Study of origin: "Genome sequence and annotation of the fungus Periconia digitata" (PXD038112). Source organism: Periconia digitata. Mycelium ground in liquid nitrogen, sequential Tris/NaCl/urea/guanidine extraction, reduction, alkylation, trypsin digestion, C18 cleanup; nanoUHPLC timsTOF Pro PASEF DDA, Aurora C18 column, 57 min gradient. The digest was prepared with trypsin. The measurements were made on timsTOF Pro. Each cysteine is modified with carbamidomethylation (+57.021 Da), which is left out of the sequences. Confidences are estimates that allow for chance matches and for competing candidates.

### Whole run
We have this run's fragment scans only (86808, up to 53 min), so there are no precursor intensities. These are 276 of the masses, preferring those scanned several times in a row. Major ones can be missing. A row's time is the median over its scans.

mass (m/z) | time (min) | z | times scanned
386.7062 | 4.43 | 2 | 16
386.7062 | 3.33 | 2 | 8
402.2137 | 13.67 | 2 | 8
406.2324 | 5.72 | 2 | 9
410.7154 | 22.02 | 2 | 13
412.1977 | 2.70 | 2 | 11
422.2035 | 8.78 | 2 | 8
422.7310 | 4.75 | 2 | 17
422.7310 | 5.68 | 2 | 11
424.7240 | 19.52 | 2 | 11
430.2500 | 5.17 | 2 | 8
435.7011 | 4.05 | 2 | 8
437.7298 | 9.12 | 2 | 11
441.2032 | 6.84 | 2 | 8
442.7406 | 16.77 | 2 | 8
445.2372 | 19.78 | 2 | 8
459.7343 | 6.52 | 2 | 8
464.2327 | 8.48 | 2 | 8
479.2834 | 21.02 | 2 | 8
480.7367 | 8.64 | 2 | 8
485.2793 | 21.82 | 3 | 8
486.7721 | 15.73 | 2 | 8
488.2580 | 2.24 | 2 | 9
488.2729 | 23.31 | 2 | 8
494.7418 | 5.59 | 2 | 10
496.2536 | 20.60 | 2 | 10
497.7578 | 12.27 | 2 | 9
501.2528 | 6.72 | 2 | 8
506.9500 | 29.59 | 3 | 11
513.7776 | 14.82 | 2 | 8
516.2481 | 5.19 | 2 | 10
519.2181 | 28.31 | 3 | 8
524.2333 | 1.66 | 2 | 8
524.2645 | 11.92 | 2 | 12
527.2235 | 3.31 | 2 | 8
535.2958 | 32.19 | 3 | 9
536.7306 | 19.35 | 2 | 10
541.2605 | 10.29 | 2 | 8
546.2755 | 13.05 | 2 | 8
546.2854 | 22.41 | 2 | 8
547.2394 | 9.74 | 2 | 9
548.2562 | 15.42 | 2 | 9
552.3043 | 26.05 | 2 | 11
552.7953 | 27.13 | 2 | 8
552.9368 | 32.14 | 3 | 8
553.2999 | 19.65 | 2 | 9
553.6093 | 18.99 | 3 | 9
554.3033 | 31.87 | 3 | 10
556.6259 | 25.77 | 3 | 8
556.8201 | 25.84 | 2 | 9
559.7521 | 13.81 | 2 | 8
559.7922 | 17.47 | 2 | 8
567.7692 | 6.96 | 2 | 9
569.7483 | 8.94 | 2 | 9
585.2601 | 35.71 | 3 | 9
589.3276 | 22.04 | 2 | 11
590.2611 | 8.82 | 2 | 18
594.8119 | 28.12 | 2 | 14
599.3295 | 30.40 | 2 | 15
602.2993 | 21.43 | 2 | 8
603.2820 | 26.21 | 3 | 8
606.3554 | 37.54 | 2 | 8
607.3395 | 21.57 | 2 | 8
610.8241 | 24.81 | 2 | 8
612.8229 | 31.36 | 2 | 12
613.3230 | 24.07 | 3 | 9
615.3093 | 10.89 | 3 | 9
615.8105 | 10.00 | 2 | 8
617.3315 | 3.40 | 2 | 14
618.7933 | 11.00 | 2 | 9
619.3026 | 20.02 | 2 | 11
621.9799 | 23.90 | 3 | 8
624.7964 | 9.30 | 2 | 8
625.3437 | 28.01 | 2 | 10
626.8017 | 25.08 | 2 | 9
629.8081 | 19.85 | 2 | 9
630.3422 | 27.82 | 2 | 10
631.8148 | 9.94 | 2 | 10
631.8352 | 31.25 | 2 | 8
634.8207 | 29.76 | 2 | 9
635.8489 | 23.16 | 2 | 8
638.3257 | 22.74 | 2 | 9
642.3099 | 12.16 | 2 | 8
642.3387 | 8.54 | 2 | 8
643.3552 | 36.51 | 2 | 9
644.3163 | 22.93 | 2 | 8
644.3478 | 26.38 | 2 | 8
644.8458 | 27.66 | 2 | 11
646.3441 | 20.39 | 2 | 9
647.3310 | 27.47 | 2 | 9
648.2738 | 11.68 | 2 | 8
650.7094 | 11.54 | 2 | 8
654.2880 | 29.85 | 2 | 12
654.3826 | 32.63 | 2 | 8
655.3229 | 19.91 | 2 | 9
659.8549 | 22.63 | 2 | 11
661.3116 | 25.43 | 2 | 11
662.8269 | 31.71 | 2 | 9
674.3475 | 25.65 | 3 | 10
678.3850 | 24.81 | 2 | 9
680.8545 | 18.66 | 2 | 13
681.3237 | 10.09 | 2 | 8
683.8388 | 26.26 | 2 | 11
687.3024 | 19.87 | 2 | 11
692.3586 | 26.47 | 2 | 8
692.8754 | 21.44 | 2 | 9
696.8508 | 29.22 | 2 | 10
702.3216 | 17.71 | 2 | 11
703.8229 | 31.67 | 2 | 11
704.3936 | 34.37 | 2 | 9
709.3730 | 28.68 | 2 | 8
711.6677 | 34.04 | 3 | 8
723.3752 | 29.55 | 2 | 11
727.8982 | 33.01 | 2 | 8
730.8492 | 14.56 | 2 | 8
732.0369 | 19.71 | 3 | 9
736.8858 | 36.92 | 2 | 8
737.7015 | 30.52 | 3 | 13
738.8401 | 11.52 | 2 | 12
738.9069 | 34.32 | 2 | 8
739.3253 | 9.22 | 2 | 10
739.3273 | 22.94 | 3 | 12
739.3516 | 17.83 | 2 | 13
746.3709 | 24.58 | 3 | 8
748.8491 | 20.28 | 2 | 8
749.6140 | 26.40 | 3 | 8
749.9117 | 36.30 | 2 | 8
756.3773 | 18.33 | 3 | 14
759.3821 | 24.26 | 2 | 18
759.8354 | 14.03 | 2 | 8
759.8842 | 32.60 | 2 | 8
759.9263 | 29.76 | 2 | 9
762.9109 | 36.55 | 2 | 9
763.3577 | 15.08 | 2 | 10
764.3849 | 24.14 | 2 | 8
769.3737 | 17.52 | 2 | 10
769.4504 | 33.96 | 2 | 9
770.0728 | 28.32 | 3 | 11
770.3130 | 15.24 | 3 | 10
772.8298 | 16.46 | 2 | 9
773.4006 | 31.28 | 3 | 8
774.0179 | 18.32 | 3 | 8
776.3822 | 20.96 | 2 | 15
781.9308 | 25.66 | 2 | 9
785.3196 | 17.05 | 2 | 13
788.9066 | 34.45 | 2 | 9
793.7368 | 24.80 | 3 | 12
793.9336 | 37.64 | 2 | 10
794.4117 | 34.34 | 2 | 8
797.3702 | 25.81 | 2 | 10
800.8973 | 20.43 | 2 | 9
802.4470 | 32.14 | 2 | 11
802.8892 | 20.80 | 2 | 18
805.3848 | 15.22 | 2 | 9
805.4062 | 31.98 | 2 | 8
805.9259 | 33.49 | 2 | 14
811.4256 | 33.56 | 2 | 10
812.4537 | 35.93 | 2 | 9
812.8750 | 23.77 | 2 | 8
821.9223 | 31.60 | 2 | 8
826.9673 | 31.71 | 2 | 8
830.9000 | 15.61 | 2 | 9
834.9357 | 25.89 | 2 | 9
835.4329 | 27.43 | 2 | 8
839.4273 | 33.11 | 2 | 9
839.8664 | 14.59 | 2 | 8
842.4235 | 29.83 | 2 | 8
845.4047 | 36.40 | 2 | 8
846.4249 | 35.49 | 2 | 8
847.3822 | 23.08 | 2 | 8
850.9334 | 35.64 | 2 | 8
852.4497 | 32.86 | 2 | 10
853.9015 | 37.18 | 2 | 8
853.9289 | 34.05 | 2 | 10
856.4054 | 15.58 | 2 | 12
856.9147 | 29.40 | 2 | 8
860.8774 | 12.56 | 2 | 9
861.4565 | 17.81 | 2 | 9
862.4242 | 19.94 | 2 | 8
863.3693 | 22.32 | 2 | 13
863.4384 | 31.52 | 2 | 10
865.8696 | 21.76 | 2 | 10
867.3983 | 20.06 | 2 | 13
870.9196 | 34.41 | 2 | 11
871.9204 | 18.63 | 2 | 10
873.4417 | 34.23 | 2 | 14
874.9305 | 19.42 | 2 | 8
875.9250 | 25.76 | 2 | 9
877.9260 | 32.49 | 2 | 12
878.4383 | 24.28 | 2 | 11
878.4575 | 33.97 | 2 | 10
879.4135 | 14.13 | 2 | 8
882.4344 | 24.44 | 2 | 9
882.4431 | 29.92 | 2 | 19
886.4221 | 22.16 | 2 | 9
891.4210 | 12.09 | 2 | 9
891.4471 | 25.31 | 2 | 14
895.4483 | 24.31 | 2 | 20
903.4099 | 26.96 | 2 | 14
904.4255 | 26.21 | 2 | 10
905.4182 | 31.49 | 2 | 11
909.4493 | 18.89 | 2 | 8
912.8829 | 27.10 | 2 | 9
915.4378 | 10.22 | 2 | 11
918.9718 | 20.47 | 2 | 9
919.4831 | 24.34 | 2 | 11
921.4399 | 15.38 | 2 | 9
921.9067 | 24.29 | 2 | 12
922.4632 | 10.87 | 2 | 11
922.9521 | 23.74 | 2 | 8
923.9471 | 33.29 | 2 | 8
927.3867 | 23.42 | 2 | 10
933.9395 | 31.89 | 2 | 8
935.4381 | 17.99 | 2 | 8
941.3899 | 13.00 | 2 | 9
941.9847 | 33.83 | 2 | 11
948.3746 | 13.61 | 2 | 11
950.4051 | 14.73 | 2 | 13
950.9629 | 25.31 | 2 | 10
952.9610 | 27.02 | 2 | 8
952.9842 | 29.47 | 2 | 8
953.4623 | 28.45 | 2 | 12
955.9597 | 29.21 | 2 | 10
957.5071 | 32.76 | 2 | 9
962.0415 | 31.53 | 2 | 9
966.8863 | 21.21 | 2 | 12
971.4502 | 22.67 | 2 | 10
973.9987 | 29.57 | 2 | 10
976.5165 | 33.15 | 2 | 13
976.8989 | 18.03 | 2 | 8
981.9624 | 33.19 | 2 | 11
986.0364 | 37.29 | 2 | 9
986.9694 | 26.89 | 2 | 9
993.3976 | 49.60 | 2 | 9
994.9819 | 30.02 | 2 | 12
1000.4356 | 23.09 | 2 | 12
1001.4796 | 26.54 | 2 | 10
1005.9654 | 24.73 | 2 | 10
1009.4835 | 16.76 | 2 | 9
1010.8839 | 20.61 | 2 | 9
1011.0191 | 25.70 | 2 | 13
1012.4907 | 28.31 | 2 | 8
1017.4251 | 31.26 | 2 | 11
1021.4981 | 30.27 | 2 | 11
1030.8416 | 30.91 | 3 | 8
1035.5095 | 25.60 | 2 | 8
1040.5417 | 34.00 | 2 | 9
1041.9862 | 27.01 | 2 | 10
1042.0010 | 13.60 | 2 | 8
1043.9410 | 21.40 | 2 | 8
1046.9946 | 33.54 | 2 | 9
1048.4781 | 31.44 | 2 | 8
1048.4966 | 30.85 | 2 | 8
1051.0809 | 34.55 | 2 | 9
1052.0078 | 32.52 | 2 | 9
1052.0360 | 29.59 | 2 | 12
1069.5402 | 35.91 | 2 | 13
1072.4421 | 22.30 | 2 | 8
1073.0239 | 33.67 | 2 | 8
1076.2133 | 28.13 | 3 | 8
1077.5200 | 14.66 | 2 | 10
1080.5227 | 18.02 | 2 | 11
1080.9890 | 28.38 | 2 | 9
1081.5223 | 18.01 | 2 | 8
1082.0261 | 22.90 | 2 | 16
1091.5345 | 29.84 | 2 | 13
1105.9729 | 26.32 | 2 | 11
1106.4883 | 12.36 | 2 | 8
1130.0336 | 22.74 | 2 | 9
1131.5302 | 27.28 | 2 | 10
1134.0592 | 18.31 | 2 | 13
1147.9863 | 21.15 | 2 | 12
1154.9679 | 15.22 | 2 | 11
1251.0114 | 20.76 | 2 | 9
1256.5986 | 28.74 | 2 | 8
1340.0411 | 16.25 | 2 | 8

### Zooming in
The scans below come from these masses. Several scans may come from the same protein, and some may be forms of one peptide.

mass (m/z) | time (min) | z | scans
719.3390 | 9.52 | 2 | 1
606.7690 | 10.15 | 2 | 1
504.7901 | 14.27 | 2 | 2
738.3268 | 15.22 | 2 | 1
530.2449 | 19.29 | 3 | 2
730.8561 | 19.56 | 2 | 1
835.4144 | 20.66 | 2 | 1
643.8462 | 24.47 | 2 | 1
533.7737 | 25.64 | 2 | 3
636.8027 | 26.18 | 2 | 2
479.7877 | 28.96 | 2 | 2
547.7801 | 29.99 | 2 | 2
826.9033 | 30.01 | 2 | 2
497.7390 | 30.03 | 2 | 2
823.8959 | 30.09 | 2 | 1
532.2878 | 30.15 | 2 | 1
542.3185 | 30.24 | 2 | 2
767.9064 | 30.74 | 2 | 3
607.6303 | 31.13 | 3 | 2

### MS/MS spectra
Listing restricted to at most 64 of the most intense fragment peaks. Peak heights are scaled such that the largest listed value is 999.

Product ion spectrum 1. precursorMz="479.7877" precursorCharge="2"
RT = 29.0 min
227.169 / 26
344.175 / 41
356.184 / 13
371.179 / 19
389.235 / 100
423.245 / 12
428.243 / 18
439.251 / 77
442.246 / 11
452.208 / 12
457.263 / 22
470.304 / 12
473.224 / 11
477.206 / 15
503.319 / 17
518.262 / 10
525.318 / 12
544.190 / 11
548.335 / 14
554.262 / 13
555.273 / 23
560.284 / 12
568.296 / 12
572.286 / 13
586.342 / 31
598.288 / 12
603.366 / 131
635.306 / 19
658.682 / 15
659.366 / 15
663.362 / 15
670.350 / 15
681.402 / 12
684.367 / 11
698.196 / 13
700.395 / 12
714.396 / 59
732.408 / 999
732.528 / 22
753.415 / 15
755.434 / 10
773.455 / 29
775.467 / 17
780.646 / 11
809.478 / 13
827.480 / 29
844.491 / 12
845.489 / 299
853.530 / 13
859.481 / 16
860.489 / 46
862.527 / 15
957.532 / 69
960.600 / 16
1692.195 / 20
Peak labels:
389.235 y3 +LEK
603.366 y5 +TI
732.408 y6 +E
845.489 y7 +L
423.245 y7++
457.263 b4
586.342 y5-NH3
714.396 y6-H2O
827.480 y7-H2O
439.251 b4-H2O
Candidates, best first: {"LLETILEK": "strong"}

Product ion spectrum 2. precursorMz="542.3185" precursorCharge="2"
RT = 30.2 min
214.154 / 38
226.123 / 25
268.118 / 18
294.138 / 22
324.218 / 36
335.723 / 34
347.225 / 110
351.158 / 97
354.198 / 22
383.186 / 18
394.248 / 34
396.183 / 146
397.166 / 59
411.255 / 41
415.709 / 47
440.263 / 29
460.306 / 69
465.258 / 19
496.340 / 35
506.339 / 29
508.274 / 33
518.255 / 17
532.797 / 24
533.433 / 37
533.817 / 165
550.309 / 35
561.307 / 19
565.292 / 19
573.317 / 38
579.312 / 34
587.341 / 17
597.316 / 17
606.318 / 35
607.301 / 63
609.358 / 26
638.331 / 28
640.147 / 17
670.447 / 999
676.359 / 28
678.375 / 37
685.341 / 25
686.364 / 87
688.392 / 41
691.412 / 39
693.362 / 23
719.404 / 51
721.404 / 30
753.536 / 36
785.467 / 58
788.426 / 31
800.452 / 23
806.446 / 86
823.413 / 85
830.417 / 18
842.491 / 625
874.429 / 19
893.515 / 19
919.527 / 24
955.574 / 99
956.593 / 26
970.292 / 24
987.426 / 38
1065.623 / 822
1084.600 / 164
Peak labels:
347.225 y3 +SIK
460.306 y4 +I
670.447 y6 +PI
335.723 y6++
785.467 y7 +D
842.491 y8 +G
955.574 y9 +L
396.183 b4-H2O
397.166 b4-NH3
606.318 b6-H2O
607.301 b6-NH3
719.404 b7-H2O
806.446 b8-H2O
919.527 b9-H2O
214.154 a2
383.186 int. LGDP
411.255 int. PIIS
Candidates, best first: {"QLGDPIISIK": "very strong"}

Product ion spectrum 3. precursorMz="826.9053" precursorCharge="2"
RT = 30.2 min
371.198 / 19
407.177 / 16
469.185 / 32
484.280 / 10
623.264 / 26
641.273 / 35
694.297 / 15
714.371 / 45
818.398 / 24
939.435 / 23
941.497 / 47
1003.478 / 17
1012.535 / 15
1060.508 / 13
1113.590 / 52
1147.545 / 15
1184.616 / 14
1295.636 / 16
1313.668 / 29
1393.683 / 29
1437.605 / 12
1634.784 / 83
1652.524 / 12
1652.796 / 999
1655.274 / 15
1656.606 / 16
Peak labels:
371.198 y3 +HSK
484.280 y4 +L
714.371 y6 +TE
941.497 y8 +NL
1012.535 y9 +A
1113.590 y10 +T
1184.616 y11 +A
1313.668 y12 +E
469.185 b4
641.273 b6 +AT
939.435 b9 +ANL
1295.636 y12-H2O
623.264 b6-H2O
694.297 b7-H2O
818.398 precursor-NH3++
1652.796 precursor
Candidates, best first: {"(pyro)-QLDEATANLTELHSK": "very strong"}

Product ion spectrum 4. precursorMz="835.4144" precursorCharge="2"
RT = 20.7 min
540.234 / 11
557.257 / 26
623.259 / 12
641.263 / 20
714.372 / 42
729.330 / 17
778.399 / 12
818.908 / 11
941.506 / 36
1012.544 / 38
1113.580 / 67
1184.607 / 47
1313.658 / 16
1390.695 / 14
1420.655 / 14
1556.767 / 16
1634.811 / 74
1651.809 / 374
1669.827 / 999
Compared with scan 3, the neutral mass is about 17.02 Da heavier. Shared peaks include scan 3's y6, y8, y9, y10, y11 and y12.
Peak labels:
714.372 y6
941.506 y8 +NL
1012.544 y9 +A
1113.580 y10 +T
1184.607 y11 +A
1313.658 y12 +E
557.257 b5
729.330 b7 +TA
540.234 b5-NH3
641.263 b6-NH3
1669.827 precursor
Candidates, best first: {"QLDEATANLTELHSK": "strong"}

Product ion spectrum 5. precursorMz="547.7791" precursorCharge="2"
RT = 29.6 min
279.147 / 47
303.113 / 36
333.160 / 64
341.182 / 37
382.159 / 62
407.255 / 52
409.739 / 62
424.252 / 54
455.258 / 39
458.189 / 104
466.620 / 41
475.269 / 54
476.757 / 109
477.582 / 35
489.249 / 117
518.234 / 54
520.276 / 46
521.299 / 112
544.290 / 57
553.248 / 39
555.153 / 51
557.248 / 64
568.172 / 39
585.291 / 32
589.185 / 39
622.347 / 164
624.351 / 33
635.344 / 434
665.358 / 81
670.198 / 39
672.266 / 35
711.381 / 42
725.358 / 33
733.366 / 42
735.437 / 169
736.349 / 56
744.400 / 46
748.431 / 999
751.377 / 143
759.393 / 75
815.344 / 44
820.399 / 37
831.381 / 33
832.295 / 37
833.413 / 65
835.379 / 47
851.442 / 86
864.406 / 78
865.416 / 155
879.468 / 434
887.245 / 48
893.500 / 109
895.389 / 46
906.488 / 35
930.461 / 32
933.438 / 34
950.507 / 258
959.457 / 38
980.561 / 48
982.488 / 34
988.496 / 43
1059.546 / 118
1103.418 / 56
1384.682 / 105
Peak labels:
407.255 y3 +IFK
521.299 y4 +N
635.344 y5 +N
748.431 y6 +L
879.468 y7 +M
950.507 y8 +A
455.258 int. LNNI
Candidates, best first: {"GSAMLNNIFK": "very strong"}

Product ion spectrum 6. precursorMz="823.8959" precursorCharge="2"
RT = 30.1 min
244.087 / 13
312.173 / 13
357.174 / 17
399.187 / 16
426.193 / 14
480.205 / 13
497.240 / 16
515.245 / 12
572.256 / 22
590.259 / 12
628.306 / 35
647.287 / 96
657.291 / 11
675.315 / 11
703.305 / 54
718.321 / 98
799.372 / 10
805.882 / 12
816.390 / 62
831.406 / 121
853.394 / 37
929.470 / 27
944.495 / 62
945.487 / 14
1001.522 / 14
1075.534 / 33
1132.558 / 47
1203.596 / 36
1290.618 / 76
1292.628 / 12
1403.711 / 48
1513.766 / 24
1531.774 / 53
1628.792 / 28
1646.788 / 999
Peak labels:
312.173 y2 +HR
590.259 y4 +YD
647.287 y5 +G
718.321 y6 +A
831.406 y7 +I
944.495 y8 +I
1075.534 y9 +M
1132.558 y10 +G
1203.596 y11 +A
1290.618 y12 +S
1403.711 y13 +L
1531.774 y14 +Q
357.174 b3 +DQL
515.245 b5 +SA
703.305 b7 +GM
816.390 b8 +I
929.470 b9 +I
572.256 y4-H2O
1513.766 y14-H2O
426.193 b4-H2O
497.240 b5-H2O
799.372 b8-NH3
675.315 a7
1646.788 precursor
Candidates, best first: {"DQLSAGMIIAGYDHR": "very strong"}

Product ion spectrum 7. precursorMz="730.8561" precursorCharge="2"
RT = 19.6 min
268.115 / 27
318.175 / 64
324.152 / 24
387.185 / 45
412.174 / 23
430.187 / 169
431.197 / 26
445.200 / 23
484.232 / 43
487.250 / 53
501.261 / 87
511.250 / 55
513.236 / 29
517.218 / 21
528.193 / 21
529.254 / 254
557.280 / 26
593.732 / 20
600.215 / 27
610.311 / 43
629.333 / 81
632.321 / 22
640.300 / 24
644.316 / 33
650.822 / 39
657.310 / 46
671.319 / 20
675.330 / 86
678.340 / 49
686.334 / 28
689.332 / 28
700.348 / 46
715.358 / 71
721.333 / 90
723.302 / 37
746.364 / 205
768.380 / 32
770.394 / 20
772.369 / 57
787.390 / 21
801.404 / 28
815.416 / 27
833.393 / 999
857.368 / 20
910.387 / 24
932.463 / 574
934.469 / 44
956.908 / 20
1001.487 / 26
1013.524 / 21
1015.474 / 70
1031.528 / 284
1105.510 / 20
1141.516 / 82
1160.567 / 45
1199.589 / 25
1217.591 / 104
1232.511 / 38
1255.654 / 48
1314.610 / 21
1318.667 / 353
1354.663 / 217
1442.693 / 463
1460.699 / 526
Peak labels:
318.175 y4
675.330 y7 +EDL
746.364 y8 +A
833.393 y9 +S
932.463 y10 +V
1031.528 y11 +V
1160.567 y12 +E
1217.591 y13 +G
430.187 b5
529.254 b6 +V
715.358 b8 +VS
1314.610 b15
657.310 y7-H2O
1013.524 y11-H2O
1199.589 y13-H2O
650.822 y14-H2O++
686.334 y15-H2O++
511.250 b6-H2O
610.311 b7-H2O
768.380 b9-H2O
501.261 a6
387.185 int. TGEV
Candidates, best first: {"AATGEVVSAEDLGGGK": "very strong"}

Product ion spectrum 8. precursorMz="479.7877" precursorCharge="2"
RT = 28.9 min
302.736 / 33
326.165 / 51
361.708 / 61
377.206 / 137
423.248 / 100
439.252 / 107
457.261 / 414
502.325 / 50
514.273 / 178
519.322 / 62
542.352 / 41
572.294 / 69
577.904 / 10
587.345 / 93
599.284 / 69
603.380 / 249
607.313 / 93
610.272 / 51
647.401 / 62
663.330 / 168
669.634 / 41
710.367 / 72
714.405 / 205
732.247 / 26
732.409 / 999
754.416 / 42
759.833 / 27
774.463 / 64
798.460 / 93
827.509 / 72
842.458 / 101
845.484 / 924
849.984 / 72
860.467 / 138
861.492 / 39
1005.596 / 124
Same precursor as scan 1 and at about the same time. Shared peaks include that scan's b4, y5, y6, y7 and y7++.
Peak labels:
502.325 y4
603.380 y5 +T
732.409 y6 +E
845.484 y7 +L
423.248 y7++
457.261 b4
714.405 y6-H2O
439.252 b4-H2O
Candidates, best first: {"LLETILEK": "strong"}

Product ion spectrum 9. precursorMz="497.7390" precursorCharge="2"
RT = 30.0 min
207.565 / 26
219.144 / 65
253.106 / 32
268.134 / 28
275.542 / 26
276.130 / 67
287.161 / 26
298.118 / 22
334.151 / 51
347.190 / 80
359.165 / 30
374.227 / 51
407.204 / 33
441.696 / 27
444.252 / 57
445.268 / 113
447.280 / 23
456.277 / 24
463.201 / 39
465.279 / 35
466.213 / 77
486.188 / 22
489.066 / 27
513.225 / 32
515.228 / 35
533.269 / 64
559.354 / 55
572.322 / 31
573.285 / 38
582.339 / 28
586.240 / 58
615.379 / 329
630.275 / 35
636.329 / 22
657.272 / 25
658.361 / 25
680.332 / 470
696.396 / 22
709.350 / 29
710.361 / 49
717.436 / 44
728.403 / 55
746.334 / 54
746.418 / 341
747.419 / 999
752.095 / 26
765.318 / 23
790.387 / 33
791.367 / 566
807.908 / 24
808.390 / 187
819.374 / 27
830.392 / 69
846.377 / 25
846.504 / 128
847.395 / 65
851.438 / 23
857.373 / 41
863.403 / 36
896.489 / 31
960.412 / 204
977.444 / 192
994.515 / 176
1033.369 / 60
Peak labels:
347.190 y3 +AEK
533.269 y4 +W
680.332 y5 +F
808.390 y6 +Q
790.387 y6-H2O
791.367 y6-NH3
298.118 b2-NH3
630.275 b4-H2O
Candidates, best first: {"WQFWAEK": "strong"}

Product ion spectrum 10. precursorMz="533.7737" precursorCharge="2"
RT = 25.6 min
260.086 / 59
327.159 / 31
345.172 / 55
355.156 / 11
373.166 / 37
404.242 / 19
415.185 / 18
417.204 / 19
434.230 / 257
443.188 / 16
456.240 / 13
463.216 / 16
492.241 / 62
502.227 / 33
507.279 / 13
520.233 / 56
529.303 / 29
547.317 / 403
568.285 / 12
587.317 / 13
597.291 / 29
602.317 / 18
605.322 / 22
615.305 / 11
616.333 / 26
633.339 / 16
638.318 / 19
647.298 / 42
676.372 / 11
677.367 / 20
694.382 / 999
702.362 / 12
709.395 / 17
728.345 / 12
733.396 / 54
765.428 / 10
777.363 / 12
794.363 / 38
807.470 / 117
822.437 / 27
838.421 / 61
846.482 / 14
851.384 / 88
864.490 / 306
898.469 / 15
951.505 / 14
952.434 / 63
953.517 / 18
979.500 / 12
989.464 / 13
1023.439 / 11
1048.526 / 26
Peak labels: none
Candidates, best first: no peptide assigned

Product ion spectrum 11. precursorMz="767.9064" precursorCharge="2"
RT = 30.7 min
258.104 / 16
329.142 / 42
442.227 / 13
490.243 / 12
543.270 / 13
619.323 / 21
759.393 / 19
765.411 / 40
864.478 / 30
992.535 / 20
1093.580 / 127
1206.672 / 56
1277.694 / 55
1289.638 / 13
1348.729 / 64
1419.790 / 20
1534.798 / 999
Peak labels:
490.243 y4
765.411 y6 +FK
864.478 y7 +V
992.535 y8 +Q
1093.580 y9 +T
1206.672 y10 +I
1277.694 y11 +A
1348.729 y12 +A
1419.790 y13 +A
258.104 b3 +DAA
329.142 b4 +A
442.227 b5 +I
543.270 b6 +T
1289.638 b12
759.393 precursor-NH3++
1534.798 precursor
Candidates, best first: {"DAAAITQVFKDEVK": "very strong"}

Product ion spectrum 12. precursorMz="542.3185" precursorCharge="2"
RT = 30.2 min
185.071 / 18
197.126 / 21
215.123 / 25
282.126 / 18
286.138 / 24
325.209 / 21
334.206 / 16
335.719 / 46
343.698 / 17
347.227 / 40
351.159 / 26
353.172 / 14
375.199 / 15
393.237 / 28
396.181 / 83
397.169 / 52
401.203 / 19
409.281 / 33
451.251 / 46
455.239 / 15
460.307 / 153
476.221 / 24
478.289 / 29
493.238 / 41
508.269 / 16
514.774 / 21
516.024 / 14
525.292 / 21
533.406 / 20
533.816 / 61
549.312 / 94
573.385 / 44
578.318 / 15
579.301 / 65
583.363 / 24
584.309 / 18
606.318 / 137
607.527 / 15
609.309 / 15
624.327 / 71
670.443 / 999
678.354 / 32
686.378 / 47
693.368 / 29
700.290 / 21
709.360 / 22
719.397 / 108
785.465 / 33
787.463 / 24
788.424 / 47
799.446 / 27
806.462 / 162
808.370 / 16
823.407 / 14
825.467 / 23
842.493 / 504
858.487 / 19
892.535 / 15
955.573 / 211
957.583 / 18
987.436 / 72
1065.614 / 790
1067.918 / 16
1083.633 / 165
The same precursor as scan 2 and at about the same time. Shared peaks include scan 2's y3, y4, y6, y7, y8 and y9.
Peak labels:
347.227 y3 +SIK
460.307 y4 +I
573.385 y5 +I
670.443 y6 +P
785.465 y7 +D
393.237 y7++
842.493 y8 +G
955.573 y9 +L
478.289 y9++
624.327 b6
825.467 y8-NH3
396.181 b4-H2O
397.169 b4-NH3
493.238 b5-H2O
606.318 b6-H2O
719.397 b7-H2O
1083.633 precursor
286.138 int. LGD
Candidates, best first: {"QLGDPIISIK": "very strong"}

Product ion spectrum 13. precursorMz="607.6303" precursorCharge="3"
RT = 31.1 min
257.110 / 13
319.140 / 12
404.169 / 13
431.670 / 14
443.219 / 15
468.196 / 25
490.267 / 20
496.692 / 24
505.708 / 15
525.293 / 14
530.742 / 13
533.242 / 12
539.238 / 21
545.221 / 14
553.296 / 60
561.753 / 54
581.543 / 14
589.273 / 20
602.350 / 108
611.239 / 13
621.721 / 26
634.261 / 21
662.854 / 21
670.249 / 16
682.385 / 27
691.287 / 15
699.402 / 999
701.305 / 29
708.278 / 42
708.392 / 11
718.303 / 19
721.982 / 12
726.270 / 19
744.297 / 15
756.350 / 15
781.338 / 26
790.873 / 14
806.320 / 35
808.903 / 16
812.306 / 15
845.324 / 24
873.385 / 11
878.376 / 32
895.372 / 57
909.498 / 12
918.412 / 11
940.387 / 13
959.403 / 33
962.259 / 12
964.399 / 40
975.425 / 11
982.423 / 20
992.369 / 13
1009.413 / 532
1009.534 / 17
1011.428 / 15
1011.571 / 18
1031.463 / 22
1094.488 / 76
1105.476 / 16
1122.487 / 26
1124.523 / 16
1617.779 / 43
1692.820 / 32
Peak labels:
602.350 y5
699.402 y6 +P
662.854 y11++
808.903 y13++ +YE
634.261 b5
895.372 b7 +FN
1009.413 b8 +N
561.753 b9++ +I
909.498 y8-NH3
1105.476 b9-NH3
553.296 int. PIDNL
Candidates, best first: {"GFYEHFNNIPIDNLK": "very strong"}

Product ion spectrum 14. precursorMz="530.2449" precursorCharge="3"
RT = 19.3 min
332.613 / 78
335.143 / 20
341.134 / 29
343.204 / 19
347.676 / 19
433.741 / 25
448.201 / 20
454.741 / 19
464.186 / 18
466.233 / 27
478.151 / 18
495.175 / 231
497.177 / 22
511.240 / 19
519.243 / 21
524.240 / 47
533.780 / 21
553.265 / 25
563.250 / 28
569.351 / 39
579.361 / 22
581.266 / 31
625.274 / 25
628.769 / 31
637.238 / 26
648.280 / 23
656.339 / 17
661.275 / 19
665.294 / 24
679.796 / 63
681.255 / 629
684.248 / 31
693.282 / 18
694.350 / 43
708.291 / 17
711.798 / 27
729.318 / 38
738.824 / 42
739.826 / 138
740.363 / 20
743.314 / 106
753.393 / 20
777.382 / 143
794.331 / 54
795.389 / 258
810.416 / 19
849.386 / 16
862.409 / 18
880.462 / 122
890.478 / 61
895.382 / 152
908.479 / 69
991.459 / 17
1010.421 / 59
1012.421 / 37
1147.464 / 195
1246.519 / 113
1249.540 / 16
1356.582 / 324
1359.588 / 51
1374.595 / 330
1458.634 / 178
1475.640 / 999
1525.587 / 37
Peak labels:
335.143 y2 +CR
495.175 y3 +C
681.255 y4 +W
341.134 y4++
794.331 y5 +I
895.382 y6 +T
448.201 y6++
1010.421 y7 +D
1147.464 y8 +H
1246.519 y9 +V
1374.595 y10 +Q
1475.640 y11 +T
694.350 b6
347.676 b6++
795.389 b7 +T
908.479 b8 +I
454.741 b8++
478.151 y3-NH3
332.613 y4-NH3++
1356.582 y10-H2O
1458.634 y11-NH3
729.318 y11-H2O++
777.382 b7-H2O
890.478 b8-H2O
524.240 precursor-H2O+++
Candidates, best first: {"LTQVHDTIWCCR": "very strong"}

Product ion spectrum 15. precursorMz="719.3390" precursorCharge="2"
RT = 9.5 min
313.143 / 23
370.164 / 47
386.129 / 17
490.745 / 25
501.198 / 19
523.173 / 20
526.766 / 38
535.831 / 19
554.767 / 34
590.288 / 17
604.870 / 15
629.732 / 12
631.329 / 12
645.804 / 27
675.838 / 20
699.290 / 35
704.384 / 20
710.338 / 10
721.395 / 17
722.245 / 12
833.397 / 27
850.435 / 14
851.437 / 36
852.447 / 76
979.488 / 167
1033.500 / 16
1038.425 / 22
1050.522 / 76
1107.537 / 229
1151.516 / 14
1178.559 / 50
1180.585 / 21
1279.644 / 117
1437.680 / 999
Peak labels:
721.395 y6
850.435 y7 +E
979.488 y8 +E
1050.522 y9 +A
1107.537 y10 +G
1178.559 y11 +A
1279.644 y12 +T
675.838 y13++ +A
1038.425 b11
704.384 y6-NH3
833.397 y7-NH3
1033.500 y9-NH3
313.143 b4-H2O
370.164 b5-H2O
699.290 b8-H2O
710.338 precursor-H2O++
1437.680 precursor
Candidates, best first: {"SATAGAEEYASRPK": "very strong"}

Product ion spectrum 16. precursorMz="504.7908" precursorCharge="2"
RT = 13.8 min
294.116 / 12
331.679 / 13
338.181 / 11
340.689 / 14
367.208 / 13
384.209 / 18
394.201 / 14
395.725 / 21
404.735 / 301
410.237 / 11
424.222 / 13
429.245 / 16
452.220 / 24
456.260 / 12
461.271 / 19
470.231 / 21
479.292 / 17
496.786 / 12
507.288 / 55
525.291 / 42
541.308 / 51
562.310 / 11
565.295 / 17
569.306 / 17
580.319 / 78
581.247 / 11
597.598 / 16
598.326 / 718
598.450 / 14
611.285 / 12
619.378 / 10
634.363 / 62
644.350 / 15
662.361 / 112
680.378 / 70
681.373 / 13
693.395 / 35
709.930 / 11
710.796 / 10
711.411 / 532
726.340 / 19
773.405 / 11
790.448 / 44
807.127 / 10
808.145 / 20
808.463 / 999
Peak labels:
541.308 y5
598.326 y6 +G
711.411 y7 +L
808.463 y8 +P
404.735 y8++
580.319 y6-H2O
693.395 y7-H2O
790.448 y8-H2O
507.288 b6-H2O
338.181 int. SLH
Candidates, best first: {"SIPLGGSLHK": "very strong"}

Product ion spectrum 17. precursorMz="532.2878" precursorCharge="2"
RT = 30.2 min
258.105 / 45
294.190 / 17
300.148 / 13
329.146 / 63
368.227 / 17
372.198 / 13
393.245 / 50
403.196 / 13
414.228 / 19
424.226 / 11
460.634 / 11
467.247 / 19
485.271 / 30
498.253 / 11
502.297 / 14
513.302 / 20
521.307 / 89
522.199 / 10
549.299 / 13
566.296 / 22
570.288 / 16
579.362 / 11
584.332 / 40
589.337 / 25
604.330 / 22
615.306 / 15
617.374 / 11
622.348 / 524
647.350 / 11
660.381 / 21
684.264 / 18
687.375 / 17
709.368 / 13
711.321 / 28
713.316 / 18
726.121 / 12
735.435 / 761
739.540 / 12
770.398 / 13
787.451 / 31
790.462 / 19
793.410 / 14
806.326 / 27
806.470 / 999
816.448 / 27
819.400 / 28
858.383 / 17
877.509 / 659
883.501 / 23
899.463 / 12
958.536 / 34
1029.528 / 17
Against scan 11, the neutral mass is about 471.24 Da lighter. Recurring here: scan 11's b3 and b4. Moved by the same mass: scan 11's y7 to 393.245 (y3 here), y8 to 521.307 (y4 here), y9 to 622.348 (y5 here), y10 to 735.435 (y6 here), y11 to 806.470 (y7 here).
Peak labels:
393.245 y3 +VFK
521.307 y4 +Q
622.348 y5 +T
735.435 y6 +I
368.227 y6++
806.470 y7 +A
877.509 y8 +A
258.105 b3 +DAA
329.146 b4 +A
770.398 b8
604.330 y5-H2O
424.226 b5-H2O
899.463 b9-H2O
Candidates, best first: {"DAAAITQVFK": "very strong"}

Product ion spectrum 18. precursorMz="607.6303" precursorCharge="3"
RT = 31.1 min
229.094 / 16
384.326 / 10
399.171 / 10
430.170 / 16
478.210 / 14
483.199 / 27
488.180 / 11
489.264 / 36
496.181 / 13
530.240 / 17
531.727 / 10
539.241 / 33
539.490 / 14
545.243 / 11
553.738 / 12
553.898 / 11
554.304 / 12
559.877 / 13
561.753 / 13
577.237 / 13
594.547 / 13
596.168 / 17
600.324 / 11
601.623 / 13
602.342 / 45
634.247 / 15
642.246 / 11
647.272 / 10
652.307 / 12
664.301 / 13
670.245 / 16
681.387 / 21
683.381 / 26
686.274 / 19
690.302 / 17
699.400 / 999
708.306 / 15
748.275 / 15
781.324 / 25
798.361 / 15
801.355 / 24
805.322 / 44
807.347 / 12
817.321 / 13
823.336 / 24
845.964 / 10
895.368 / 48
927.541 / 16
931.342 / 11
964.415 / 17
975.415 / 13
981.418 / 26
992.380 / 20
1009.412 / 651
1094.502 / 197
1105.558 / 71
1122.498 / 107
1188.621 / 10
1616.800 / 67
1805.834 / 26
Same precursor as scan 13 and at about the same time. The peaks in common include scan 13's b7, b8, b9++, y5 and y6.
Peak labels:
489.264 y4
602.342 y5 +I
699.400 y6 +P
1616.800 y13
781.324 b6
895.368 b7 +N
1009.412 b8 +N
1122.498 b9 +I
561.753 b9++
681.387 y6-H2O
992.380 b8-NH3
981.418 a8
1094.502 a9
229.094 int. NN
430.170 int. YEH
577.237 int. FYEH
Candidates, best first: {"GFYEHFNNIPIDNLK": "very strong"}

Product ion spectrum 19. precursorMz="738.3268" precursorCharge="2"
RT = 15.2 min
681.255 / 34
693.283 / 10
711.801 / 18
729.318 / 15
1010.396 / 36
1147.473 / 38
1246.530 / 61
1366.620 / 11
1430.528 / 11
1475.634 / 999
Relative to scan 14, this peptide measures about 113.07 Da lighter. Recurring here: scan 14's y4, y8 and y9.
Peak labels:
681.255 y4
1147.473 y8
1246.530 y9 +V
729.318 precursor-H2O++
Candidates, best first: {"TQVHDTIWCCR": "strong"}

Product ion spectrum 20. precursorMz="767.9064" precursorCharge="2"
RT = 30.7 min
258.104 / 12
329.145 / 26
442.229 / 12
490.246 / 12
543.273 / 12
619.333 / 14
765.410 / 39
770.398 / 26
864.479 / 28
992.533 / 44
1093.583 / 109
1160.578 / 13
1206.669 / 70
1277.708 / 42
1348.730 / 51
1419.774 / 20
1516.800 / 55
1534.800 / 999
Same precursor as scan 11 and at about the same time. Shared peaks include that scan's y6, y7, y8, y9, y10, y11, y12 and y13.
Peak labels:
490.246 y4
765.410 y6 +FK
864.479 y7 +V
992.533 y8 +Q
1093.583 y9 +T
1206.669 y10 +I
1277.708 y11 +A
1348.730 y12 +A
1419.774 y13 +A
258.104 b3 +DAA
329.145 b4 +A
442.229 b5 +I
543.273 b6 +T
770.398 b8 +QV
1160.578 b11 +FKD
1534.800 precursor
Candidates, best first: {"DAAAITQVFKDEVK": "very strong"}

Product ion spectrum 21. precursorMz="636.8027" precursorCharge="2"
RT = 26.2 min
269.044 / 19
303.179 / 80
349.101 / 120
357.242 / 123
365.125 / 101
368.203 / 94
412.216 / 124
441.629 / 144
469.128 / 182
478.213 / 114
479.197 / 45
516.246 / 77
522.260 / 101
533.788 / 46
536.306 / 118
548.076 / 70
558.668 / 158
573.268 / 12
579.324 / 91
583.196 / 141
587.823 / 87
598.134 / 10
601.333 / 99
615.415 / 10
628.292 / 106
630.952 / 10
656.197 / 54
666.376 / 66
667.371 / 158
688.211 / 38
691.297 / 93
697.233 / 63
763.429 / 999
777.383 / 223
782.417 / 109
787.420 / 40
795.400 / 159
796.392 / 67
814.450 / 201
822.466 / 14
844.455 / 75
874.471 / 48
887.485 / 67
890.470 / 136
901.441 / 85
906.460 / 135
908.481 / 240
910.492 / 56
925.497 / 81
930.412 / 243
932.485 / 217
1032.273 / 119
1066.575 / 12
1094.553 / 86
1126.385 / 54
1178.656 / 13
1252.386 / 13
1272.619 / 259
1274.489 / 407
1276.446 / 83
Compared with scan 14, the neutral mass is about 316.12 Da lighter. Shared peaks include that scan's b7 and b8. Shifted by that mass: scan 14's y4 to 365.125 (y2 here), y5 to 478.213 (y3 here), y9 to 930.412 (y7 here).
Peak labels:
365.125 y2 +WC
478.213 y3 +I
930.412 y7
579.324 b5
795.400 b7 +DT
908.481 b8 +I
1094.553 b9 +W
777.383 b7-H2O
890.470 b8-H2O
628.292 precursor-NH3++
516.246 int. DTIW
Candidates, best first: {"LTQVHDTIWC": "very strong"}

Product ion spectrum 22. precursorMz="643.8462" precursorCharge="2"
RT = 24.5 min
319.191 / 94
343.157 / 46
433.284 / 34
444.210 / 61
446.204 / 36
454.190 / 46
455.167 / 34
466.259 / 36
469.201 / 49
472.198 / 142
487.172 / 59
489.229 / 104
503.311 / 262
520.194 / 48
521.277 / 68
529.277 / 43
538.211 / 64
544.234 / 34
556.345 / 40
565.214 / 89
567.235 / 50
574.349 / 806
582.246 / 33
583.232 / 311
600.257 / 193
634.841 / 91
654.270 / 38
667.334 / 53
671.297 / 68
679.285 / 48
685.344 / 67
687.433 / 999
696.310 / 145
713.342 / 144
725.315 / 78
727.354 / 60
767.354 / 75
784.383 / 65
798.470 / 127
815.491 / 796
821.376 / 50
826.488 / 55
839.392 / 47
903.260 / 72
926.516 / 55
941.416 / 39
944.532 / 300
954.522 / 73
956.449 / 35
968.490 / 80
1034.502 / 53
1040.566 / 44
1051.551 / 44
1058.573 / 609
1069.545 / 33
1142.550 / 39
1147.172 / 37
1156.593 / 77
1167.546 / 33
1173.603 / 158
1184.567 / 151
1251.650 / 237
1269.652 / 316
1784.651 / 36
Peak labels:
319.191 y3 +TAK
503.311 y5 +AL
574.349 y6 +A
687.433 y7 +I
815.491 y8 +Q
944.532 y9 +E
1058.573 y10 +N
1173.603 y11 +D
343.157 b3 +LDN
472.198 b4 +E
600.257 b5 +Q
713.342 b6 +I
784.383 b7 +A
968.490 b9 +AL
1069.545 b10 +T
556.345 y6-H2O
798.470 y8-NH3
926.516 y9-H2O
1040.566 y10-H2O
521.277 y10-NH3++
454.190 b4-H2O
455.167 b4-NH3
582.246 b5-H2O
583.232 b5-NH3
696.310 b6-NH3
767.354 b7-NH3
685.344 a6
634.841 precursor-H2O++
487.172 int. DNEQ
Candidates, best first: {"LDNEQIAALTAK": "very strong"}

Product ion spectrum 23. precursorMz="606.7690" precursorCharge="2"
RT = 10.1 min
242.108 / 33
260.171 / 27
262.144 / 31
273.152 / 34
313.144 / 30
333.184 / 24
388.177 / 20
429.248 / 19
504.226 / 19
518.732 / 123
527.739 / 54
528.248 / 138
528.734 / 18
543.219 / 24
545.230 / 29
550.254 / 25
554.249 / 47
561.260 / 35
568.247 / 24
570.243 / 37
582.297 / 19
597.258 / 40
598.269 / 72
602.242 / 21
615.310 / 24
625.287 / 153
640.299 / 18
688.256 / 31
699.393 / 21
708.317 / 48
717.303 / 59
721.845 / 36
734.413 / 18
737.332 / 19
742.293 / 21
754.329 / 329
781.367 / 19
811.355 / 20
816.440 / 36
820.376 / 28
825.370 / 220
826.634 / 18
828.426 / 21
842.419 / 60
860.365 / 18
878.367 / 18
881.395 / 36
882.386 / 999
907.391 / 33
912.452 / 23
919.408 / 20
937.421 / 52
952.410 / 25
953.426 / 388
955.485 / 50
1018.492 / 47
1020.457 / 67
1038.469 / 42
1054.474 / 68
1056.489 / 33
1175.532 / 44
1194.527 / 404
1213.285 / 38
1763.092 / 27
Compared with scan 15, the neutral mass is about 225.14 Da lighter. Moved by the same mass: scan 15's y7 to 625.287 (y5 here), y9 to 825.370 (y7 here), y10 to 882.386 (y8 here), y11 to 953.426 (y9 here).
Peak labels:
262.144 y2 +SR
333.184 y3 +A
625.287 y5 +EY
754.329 y6 +E
825.370 y7 +A
882.386 y8 +G
953.426 y9 +A
1054.474 y10 +T
527.739 y10++
388.177 b5
717.303 b8 +AEE
518.732 y10-H2O++
554.249 y11-H2O++
242.108 b3-H2O
313.144 b4-H2O
570.243 b7-H2O
598.269 precursor-NH3++
Candidates, best first: {"SATAGAEEYASR": "very strong"}

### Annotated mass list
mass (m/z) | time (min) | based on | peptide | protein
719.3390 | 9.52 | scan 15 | SATAGAEEYASRPK | Translation initiation factor eIF4e (A0A9W4XQT7)
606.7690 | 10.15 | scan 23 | SATAGAEEYASR | Translation initiation factor eIF4e (A0A9W4XQT7)
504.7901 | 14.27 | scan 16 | SIPLGGSLHK | proteasome endopeptidase complex (A0A9W4URS7)
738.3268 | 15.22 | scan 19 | TQVHDTIWCCR | proteasome endopeptidase complex (A0A9W4URS7)
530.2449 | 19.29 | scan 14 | LTQVHDTIWCCR | proteasome endopeptidase complex (A0A9W4URS7)
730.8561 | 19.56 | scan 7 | AATGEVVSAEDLGGGK | methylcrotonoyl-CoA carboxylase (A0A9W4U592)
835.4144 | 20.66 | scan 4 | QLDEATANLTELHSK | methylcrotonoyl-CoA carboxylase (A0A9W4U592)
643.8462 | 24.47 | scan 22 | LDNEQIAALTAK | J domain-containing protein (A0A9W4URB0)
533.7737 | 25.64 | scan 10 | no label | -
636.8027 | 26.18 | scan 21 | LTQVHDTIWC | proteasome endopeptidase complex (A0A9W4URS7)
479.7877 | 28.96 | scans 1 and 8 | LLETILEK | Translation initiation factor eIF4e (A0A9W4XQT7)
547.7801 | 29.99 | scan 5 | GSAMLNNIFK | Translation initiation factor eIF4e (A0A9W4XQT7)
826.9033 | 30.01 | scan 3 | (pyro)-QLDEATANLTELHSK | methylcrotonoyl-CoA carboxylase (A0A9W4U592)
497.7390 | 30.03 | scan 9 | WQFWAEK | Translation initiation factor eIF4e (A0A9W4XQT7)
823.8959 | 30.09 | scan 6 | DQLSAGMIIAGYDHR | proteasome endopeptidase complex (A0A9W4URS7)
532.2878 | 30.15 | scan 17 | DAAAITQVFK | J domain-containing protein (A0A9W4URB0)
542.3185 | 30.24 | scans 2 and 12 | QLGDPIISIK | Translation initiation factor eIF4e (A0A9W4XQT7)
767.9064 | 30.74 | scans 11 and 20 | DAAAITQVFKDEVK | J domain-containing protein (A0A9W4URB0)
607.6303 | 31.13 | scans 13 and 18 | GFYEHFNNIPIDNLK | Translation initiation factor eIF4e (A0A9W4XQT7)

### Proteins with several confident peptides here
- Scans 1, 2, 5, 8, 9, 12, 13, 15, 18 and 23: 7 peptides of Translation initiation factor eIF4e (PDIGIT_LOCUS14065, A0A9W4XQT7). These scans cover residues 254-263, 274-280, 290-328 and 425-432 of its 459 residues.
- Scans 3, 4 and 7: 2 peptides of methylcrotonoyl-CoA carboxylase (PDIGIT_LOCUS3134, A0A9W4U592). These scans cover residues 91-105 and 292-307 of its 595 residues.
- Scans 6, 14, 16, 19 and 21: 5 peptides of proteasome endopeptidase complex (PDIGIT_LOCUS15043, A0A9W4URS7). These scans cover residues 142-153, 200-214 and 221-230 of its 376 residues.
- Scans 11, 17, 20 and 22: 3 peptides of J domain-containing protein (PDIGIT_LOCUS13171, A0A9W4URB0). These scans cover residues 397-408 and 414-427 of its 444 residues.